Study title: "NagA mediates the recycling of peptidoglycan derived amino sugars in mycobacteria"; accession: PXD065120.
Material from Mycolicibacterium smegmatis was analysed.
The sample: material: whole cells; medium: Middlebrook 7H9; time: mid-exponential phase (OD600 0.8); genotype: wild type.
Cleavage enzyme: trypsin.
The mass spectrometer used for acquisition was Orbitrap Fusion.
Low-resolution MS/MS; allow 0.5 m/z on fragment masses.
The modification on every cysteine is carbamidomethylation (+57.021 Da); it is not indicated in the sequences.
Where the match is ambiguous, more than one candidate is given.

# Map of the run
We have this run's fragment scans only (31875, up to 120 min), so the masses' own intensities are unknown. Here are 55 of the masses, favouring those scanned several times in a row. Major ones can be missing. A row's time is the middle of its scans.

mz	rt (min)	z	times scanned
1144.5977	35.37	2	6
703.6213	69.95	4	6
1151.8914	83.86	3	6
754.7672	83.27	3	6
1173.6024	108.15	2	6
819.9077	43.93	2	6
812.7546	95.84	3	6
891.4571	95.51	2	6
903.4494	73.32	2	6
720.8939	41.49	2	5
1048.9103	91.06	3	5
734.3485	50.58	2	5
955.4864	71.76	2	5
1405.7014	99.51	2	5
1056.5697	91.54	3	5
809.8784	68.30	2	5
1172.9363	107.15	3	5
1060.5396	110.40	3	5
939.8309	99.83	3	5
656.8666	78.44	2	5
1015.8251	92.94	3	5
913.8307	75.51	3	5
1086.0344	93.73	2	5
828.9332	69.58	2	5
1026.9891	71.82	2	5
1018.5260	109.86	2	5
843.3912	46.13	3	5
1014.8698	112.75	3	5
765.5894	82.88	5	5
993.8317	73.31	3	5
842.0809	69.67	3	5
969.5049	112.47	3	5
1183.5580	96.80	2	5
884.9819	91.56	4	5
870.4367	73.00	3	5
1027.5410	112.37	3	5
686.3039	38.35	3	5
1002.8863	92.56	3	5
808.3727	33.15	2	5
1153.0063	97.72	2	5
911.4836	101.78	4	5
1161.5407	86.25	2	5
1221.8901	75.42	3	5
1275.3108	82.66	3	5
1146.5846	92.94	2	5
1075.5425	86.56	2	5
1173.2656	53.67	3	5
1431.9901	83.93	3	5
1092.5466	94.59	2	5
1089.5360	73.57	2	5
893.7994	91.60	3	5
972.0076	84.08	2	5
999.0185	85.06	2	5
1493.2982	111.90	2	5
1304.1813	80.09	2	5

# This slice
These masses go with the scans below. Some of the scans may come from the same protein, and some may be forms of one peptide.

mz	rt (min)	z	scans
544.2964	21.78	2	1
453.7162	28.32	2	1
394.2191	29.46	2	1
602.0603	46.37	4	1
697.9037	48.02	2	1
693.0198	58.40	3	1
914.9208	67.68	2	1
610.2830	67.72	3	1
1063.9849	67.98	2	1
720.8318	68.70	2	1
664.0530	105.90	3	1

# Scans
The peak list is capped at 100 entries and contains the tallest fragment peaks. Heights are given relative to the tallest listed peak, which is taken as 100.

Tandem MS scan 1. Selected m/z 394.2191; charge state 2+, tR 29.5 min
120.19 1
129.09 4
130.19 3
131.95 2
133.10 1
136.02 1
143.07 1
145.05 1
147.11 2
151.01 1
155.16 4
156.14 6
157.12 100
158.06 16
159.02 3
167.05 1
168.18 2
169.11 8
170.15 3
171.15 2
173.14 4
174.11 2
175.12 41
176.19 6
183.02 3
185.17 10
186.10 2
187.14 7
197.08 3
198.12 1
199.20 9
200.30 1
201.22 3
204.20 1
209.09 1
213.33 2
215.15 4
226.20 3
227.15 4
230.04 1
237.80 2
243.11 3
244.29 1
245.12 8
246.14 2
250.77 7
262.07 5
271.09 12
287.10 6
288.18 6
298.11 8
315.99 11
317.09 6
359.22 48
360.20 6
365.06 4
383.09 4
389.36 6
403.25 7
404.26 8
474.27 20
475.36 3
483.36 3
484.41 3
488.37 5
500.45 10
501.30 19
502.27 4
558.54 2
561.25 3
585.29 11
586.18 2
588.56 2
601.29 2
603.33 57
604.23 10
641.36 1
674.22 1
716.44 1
Peak labels: 175.12 is y1 +R; 288.18 is y2 +I; 359.22 is y3 +A; 474.27 is y4 +D; 603.33 is y5 +E; 185.17 is b2 +AI; 271.09 is y2-NH3; 157.12 is a2 or y1-H2O; 585.29 is y5-H2O or a6; 360.20 is y3 M+1; 475.36 is y4 M+1; 604.23 is y5 M+1
Possible sequences:
* AIEDAIR - near certain, 99%
Source protein: Ribosome-recycling factor (frr, A0QVE0)

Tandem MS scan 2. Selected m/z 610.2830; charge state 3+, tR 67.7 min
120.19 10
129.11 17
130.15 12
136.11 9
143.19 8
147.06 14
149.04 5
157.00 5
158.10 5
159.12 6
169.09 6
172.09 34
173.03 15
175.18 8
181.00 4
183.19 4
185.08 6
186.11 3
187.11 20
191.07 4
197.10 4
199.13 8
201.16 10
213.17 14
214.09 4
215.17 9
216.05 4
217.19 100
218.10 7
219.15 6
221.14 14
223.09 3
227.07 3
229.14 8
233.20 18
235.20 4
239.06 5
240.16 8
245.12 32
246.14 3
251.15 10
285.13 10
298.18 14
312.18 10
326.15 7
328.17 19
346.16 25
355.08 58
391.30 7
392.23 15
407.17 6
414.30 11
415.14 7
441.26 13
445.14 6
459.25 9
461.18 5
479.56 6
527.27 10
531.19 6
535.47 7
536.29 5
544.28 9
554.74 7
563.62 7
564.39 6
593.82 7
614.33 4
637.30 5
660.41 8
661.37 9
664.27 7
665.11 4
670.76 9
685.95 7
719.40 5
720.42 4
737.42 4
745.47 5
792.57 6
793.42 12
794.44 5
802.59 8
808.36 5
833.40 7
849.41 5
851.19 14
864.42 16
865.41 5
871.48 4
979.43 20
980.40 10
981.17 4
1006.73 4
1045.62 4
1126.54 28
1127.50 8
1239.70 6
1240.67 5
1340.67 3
Peak labels: 147.06 is y1 +K; 407.17 is y3 +ME; 664.27 is y5 +EK; 793.42 is y6 +E; 864.42 is y7 +A; 979.43 is y8 +D; 1126.54 is y9 +F; 1239.70 is y10 +L; 1340.67 is y11 +T; 670.76 is y11(2+); 849.41 is y14(2+) +IDE; 245.12 is b2 +MI; 129.11 is y1-H2O; 227.07 is b2-H2O; 217.19 is a2; 120.19 is immonium F; 794.44 is y6 M+1; 865.41 is y7 M+1; 980.40 is y8 M+1; 1127.50 is y9 M+1; 1240.67 is y10 M+1
Possible sequences:
* MIDETLFDAEEKMEK - near certain, 99%
Source protein: Ribosome-recycling factor (frr, A0QVE0)

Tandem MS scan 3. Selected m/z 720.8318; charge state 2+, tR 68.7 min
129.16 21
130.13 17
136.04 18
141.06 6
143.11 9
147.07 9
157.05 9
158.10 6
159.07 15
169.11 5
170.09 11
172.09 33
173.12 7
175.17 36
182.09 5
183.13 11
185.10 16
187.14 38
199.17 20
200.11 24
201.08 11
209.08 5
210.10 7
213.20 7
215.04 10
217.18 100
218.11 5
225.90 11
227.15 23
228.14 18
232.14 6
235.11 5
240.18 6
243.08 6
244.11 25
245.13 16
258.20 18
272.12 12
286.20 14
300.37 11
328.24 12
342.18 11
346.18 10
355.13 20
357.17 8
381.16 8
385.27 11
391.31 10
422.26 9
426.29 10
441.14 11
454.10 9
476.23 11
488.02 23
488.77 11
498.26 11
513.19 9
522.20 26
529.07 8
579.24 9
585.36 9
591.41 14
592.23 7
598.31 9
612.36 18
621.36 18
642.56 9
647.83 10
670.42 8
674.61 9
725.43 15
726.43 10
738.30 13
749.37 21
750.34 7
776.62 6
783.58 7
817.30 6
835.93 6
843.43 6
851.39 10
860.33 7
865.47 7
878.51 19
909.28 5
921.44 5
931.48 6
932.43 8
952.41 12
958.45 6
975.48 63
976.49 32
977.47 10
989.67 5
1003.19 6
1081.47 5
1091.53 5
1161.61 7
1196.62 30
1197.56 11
Against scan 2, the neutral mass is about 388.18 Da lighter. Recurring here: that scan's y1. Shifted by that mass: that scan's y7 to 476.23 (y4 here), y8 to 591.41 (y5 here), y9 to 738.30 (y6 here), y10 to 851.39 (y7 here), y11 to 952.41 (y8 here).
Peak labels: 147.07 is y1 +K; 476.23 is y4 +AEE; 591.41 is y5 +D; 738.30 is y6 +F; 851.39 is y7 +L; 426.29 is y7(2+); 952.41 is y8 +T; 1081.47 is y9 +E; 1196.62 is y10 +D; 129.16 is y1-H2O; 258.20 is y2-H2O; 227.15 is b2-H2O; 342.18 is b3-H2O; 217.18 is a2; 592.23 is y5 M+1; 1197.56 is y10 M+1
Possible sequences:
* MIDETLFDAEEK - near certain, 99%
Source protein: Ribosome-recycling factor (frr, A0QVE0)

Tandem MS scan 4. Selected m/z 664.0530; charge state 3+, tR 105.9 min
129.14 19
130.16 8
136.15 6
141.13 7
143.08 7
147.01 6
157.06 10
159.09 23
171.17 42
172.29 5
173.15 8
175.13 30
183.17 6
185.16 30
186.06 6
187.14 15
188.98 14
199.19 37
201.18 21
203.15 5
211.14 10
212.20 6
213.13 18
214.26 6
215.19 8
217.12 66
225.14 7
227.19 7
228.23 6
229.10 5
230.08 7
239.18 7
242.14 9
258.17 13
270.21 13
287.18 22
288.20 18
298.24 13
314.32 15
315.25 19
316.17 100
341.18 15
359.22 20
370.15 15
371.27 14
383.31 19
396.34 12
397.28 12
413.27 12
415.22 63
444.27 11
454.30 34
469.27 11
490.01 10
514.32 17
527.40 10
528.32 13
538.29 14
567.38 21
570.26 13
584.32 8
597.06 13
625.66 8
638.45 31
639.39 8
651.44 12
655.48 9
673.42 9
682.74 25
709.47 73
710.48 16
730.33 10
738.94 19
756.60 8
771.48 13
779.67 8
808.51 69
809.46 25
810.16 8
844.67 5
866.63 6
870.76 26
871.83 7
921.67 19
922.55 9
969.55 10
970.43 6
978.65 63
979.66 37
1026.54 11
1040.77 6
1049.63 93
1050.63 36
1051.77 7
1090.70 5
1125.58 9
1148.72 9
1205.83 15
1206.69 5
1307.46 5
Peak labels: 175.13 is y1 +R; 383.31 is y3 +AH; 454.30 is y4 +A; 567.38 is y5 +L; 638.45 is y6 +A; 709.47 is y7 +A; 808.51 is y8 +V; 921.67 is y9 +L; 978.65 is y10 +G; 490.01 is y10(2+); 1049.63 is y11 +A; 1148.72 is y12 +V; 1205.83 is y13 +G; 682.74 is y15(2+) +GT; 738.94 is y16(2+) +I; 217.12 is b2 +TD; 316.17 is b3 +V; 415.22 is b4 +V; 514.32 is b5 +V; 673.42 is y15-H2O(2+); 779.67 is y17-H2O(2+); 298.24 is b3-H2O; 639.39 is y6 M+1; 710.48 is y7 M+1; 809.46 is y8 M+1; 922.55 is y9 M+1; 979.66 is y10 M+1; 1050.63 is y11 M+1; 1206.69 is y13 M+1
Possible sequences:
* TDVVVIGTGVAGLVAALAAHR - near certain, 99%
Source protein: L-aspartate oxidase (nadB, A0QX76)

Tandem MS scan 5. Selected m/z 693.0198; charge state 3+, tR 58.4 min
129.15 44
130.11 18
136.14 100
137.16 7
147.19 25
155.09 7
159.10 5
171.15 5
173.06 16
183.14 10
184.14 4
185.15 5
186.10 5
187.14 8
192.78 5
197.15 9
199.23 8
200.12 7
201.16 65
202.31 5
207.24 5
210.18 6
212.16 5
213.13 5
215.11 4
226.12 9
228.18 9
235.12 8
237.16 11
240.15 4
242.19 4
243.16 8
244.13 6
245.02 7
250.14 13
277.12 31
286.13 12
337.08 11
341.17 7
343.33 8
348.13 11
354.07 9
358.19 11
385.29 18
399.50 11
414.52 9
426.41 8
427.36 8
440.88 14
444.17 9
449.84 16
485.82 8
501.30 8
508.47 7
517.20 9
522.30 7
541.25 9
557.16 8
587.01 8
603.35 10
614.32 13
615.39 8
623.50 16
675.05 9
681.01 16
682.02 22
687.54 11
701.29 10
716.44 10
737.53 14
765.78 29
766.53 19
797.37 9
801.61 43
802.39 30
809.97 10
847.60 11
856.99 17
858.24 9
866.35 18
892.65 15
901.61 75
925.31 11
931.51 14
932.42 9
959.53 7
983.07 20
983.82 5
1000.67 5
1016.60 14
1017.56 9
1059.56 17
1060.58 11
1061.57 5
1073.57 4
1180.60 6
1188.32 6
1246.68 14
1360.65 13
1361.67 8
Peak labels: 147.19 is y1 +K; 603.35 is y5; 716.44 is y6 +I; 1016.60 is y9 +TAQ; 925.31 is y16(2+); 797.37 is b7; 399.50 is b7(2+); 449.84 is b8(2+) +T; 129.15 is y1-H2O; 228.18 is y2-H2O; 341.17 is y3-H2O; 541.25 is b5-H2O; 522.30 is b9-H2O(2+); 201.16 is a2; 136.14 is immonium Y; 1017.56 is y9 M+1
Possible sequences:
* DLDKSTHTYTAQIDELVK - very likely, 90%
Source protein: Ribosome-recycling factor (frr, A0QVE0)

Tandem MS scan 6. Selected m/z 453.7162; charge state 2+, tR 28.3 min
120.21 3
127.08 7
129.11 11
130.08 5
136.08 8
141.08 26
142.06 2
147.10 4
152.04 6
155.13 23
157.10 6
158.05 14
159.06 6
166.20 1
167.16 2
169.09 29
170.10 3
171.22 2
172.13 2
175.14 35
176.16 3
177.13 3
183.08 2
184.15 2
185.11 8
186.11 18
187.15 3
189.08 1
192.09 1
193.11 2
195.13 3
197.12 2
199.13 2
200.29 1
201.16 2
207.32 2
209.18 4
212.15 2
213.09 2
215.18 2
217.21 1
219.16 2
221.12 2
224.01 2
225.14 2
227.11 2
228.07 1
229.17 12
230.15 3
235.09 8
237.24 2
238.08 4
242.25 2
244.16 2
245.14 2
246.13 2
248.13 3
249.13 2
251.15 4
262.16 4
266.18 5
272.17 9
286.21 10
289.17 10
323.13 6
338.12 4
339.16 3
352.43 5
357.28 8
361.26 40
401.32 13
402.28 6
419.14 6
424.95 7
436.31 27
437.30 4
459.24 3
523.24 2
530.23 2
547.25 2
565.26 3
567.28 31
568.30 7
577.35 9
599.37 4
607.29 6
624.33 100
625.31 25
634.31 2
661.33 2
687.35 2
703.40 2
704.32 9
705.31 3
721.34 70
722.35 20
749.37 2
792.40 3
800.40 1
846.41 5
Peak labels: 175.14 is y1 +R; 289.17 is y2 +N; 436.31 is y3 +F; 567.28 is y4 +M; 624.33 is y5 +G; 721.34 is y6 +P; 361.26 is y6(2+); 186.11 is b2 +AN; 157.10 is y1-H2O; 272.17 is y2-NH3; 607.29 is y5-NH3; 169.09 is b2-NH3; 266.18 is b3-NH3; 323.13 is b4-NH3; 158.05 is a2 or y1-NH3; 704.32 is y6-NH3 or a7; 120.21 is immonium F; 437.30 is y3 M+1; 568.30 is y4 M+1; 625.31 is y5 M+1; 722.35 is y6 M+1
Possible sequences:
* ANPGMFNR - near certain, 99%
Source protein: Ribosome-recycling factor (frr, A0QVE0)

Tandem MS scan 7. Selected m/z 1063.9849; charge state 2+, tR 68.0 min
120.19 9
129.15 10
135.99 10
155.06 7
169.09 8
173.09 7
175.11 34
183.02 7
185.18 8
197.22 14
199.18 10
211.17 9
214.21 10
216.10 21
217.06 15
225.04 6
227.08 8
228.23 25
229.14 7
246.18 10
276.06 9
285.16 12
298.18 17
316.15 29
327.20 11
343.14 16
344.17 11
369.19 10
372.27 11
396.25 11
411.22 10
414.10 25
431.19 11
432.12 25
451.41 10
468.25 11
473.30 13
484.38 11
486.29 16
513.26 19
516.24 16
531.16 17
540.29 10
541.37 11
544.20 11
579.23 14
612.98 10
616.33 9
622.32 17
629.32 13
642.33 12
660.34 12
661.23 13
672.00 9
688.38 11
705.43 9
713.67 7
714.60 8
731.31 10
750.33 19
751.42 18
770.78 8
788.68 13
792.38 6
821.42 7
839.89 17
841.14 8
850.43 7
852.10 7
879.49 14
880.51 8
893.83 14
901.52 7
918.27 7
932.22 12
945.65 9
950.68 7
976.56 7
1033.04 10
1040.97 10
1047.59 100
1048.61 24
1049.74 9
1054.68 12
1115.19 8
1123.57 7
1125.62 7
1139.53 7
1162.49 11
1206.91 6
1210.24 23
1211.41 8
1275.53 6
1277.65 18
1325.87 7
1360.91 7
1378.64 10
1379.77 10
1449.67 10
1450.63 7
Peak labels: 175.11 is y1 +R; 246.18 is y2 +A; 622.32 is y6; 750.33 is y8 +GA; 879.49 is y9 +E; 950.68 is y10 +A; 1047.59 is y11 +P; 1162.49 is y12 +D; 1277.65 is y13 +D; 1378.64 is y14 +T; 1449.67 is y15 +A; 216.10 is b3 +SGA; 432.12 is b5 +SE; 531.16 is b6 +V; 850.43 is b9 +FAT; 228.23 is y2-H2O; 285.16 is b4-H2O; 414.10 is b5-H2O; 513.26 is b6-H2O; 660.34 is b7-H2O; 731.31 is b8-H2O; 120.19 is immonium F; 880.51 is y9 M+1; 1048.61 is y11 M+1; 1379.77 is y14 M+1; 1450.63 is y15 M+1
Possible sequences:
* SGASEVFATDDPAEGAGFTAAR - near certain, 99%
Source protein: Glycolate oxidase FAD-linked subunit (MSMEI_0294, I7F576)

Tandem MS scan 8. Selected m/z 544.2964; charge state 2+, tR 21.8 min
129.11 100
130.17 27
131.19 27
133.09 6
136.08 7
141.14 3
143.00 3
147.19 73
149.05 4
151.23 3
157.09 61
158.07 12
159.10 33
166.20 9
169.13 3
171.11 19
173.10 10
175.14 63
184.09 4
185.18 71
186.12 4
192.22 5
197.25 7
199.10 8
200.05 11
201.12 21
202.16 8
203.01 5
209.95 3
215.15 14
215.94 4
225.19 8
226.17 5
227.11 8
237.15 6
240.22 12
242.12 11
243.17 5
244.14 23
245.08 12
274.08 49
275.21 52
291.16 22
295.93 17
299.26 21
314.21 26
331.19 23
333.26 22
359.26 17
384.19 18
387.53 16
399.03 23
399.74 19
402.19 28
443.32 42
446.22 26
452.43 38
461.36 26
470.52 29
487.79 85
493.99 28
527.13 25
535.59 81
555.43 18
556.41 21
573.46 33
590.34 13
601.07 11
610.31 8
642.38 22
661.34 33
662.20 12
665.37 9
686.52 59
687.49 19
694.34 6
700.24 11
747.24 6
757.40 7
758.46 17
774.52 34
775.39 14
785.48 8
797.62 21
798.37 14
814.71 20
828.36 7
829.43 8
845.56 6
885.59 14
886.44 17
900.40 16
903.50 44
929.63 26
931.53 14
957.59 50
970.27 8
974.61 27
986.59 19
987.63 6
Peak labels: 175.14 is y1 +R; 333.26 is y3 +AS; 446.22 is y4 +I; 359.26 is y6(2+) +RD; 974.61 is y9 +GAE; 487.79 is y9(2+); 171.11 is b2 +IG; 242.12 is b3 +A; 527.13 is b5 +ER; 642.38 is b6 +D; 157.09 is y1-H2O; 244.14 is y2-H2O; 828.36 is y7-H2O; 829.43 is y7-NH3; 143.00 is a2; 535.59 is parent-H2O(2+)
Possible sequences:
* IGAERDIASR - very likely, 90%

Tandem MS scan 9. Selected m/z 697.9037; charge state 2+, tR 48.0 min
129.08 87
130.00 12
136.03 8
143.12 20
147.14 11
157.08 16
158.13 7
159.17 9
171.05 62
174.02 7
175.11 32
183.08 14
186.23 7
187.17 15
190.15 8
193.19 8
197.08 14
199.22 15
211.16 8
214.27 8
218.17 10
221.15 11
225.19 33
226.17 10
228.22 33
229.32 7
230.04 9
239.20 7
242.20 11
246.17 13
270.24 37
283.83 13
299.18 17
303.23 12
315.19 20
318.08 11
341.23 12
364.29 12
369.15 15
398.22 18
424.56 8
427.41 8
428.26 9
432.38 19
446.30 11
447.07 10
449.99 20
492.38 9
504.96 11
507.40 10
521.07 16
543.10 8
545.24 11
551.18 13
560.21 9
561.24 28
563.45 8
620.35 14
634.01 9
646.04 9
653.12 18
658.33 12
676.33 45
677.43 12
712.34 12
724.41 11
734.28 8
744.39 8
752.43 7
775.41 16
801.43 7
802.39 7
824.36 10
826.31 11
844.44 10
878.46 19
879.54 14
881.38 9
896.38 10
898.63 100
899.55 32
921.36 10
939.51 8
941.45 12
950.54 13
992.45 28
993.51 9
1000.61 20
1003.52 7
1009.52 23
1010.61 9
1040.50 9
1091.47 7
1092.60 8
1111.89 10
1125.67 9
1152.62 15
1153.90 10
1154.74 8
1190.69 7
Peak labels: 147.14 is y1 +K; 246.17 is y2 +V; 446.30 is y4 +AE; 560.21 is y5 +N; 744.39 is y7 +AL; 801.43 is y8 +G; 898.63 is y9 +P; 449.99 is y9(2+); 1125.67 is y11 +VQ; 563.45 is y11(2+); 171.05 is b2 +VA; 270.24 is b3 +V; 369.15 is b4 +V; 129.08 is y1-H2O; 228.22 is y2-H2O; 428.26 is y4-H2O; 1003.52 is b11-NH3; 143.12 is a2; 242.20 is a3; 341.23 is a4; 899.55 is y9 M+1
Possible sequences:
* VAVVQPGALNAEVK - near certain, 99%
Source protein: Glycolate oxidase FAD-linked subunit (MSMEI_0294, I7F576)

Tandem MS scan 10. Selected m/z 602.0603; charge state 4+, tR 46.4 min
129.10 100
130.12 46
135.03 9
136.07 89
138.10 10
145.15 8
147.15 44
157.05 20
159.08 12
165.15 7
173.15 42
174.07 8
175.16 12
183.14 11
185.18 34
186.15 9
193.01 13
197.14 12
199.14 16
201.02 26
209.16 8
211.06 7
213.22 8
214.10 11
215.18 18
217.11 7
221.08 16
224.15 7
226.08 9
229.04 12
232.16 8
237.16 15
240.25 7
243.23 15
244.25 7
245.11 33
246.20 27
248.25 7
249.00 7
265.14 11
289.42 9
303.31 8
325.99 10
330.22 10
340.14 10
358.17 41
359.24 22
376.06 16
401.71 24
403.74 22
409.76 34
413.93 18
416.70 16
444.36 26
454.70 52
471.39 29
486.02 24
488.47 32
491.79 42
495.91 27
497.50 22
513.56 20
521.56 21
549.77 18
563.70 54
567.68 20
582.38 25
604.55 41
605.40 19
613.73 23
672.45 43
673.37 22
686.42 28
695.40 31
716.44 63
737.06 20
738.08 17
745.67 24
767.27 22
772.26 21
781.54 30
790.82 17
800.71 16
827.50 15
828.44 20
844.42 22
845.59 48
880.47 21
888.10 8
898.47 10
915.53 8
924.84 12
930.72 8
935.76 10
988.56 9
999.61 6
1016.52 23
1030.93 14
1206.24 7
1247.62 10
Compared with scan 5, the neutral mass is about 328.17 Da heavier. The peaks in common include scan 5's y1, y6 and y9. Shifted by that mass, divided by the ion's charge: that scan's b7(2+) to 563.70 (b10(2+) here), b8(2+) to 613.73 (b11(2+) here).
Peak labels: 147.15 is y1 +K; 488.47 is y4 +ELV; 716.44 is y6 +ID; 844.42 is y7 +Q; 915.53 is y8 +A; 1016.52 is y9 +T; 201.02 is b2 +AE; 165.15 is b3(2+) +K; 672.45 is b6 +DLD; 988.56 is b9 +KST; 563.70 is b10(2+) +H; 613.73 is b11(2+) +T; 409.76 is b11(3+); 695.40 is b12(2+) +Y; 781.54 is b14(2+) +TA; 845.59 is b15(2+) +Q; 129.10 is y1-H2O; 827.50 is y7-NH3; 898.47 is y8-NH3; 999.61 is y9-NH3; 183.14 is b2-H2O; 737.06 is b13-H2O(2+); 173.15 is a2; 444.36 is b4 or b8(2+); 136.07 is immonium Y; 673.37 is b6 M+1
Possible sequences:
* AEKDLDKSTHTYTAQIDELVK - near certain, 99%
Source protein: Ribosome-recycling factor (frr, A0QVE0)

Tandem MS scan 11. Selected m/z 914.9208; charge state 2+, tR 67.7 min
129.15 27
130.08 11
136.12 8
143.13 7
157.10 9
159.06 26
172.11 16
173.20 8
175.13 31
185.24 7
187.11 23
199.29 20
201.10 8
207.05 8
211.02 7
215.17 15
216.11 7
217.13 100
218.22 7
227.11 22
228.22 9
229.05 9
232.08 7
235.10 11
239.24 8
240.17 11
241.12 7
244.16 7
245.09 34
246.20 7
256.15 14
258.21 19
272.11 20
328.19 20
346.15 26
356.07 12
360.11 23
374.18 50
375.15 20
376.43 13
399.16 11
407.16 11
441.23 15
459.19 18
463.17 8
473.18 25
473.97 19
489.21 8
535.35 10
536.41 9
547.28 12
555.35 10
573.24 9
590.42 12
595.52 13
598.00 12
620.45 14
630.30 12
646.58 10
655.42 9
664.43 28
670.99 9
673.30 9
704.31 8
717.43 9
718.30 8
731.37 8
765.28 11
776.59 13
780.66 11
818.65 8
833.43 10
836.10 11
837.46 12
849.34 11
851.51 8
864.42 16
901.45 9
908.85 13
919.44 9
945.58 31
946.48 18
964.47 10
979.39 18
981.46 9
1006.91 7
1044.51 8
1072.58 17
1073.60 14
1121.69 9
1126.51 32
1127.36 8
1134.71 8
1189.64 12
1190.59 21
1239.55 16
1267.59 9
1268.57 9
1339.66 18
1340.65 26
Same neutral mass as scan 2, in a different charge state and at about the same time. Recurring here: scan 2's y3, y5, y7, y8, y9, y10, y11 and y11(2+).
Peak labels: 407.16 is y3 +MEK; 535.35 is y4 +K; 664.43 is y5 +E; 864.42 is y7 +AE; 979.39 is y8 +D; 1126.51 is y9 +F; 1239.55 is y10 +L; 620.45 is y10(2+); 1340.65 is y11 +T; 670.99 is y11(2+); 245.09 is b2 +MI; 360.11 is b3 +D; 489.21 is b4 +E; 129.15 is y1-H2O; 227.11 is b2-H2O; 217.13 is a2; 1127.36 is y9 M+1
Possible sequences:
* MIDETLFDAEEKMEK - near certain, 99%
Source protein: Ribosome-recycling factor (frr, A0QVE0)

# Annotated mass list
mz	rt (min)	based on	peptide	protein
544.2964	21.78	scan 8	IGAERDIASR	-
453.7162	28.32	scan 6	ANPGMFNR	frr
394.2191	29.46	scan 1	AIEDAIR	frr
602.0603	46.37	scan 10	AEKDLDKSTHTYTAQIDELVK	frr
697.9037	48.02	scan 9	VAVVQPGALNAEVK	Glycolate oxidase FAD-linked subunit (I7F576)
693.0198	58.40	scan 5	DLDKSTHTYTAQIDELVK	frr
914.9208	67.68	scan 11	MIDETLFDAEEKMEK	frr
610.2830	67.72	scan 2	MIDETLFDAEEKMEK	frr
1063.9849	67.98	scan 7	SGASEVFATDDPAEGAGFTAAR	Glycolate oxidase FAD-linked subunit (I7F576)
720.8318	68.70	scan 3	MIDETLFDAEEK	frr
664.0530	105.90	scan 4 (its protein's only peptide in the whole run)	TDVVVIGTGVAGLVAALAAHR	nadB (rests on one peptide)

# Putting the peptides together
- Scans 1, 2, 3, 5, 6, 10 and 11: 6 peptides of Ribosome-recycling factor (frr, A0QVE0). These scans cover residues 1-15, 32-39, 77-83 and 156-176 of its 185 residues.
- Scans 7 and 9: 2 peptides of Glycolate oxidase FAD-linked subunit (MSMEI_0294, I7F576). These scans cover residues 104-117 and 298-319 of its 455 residues.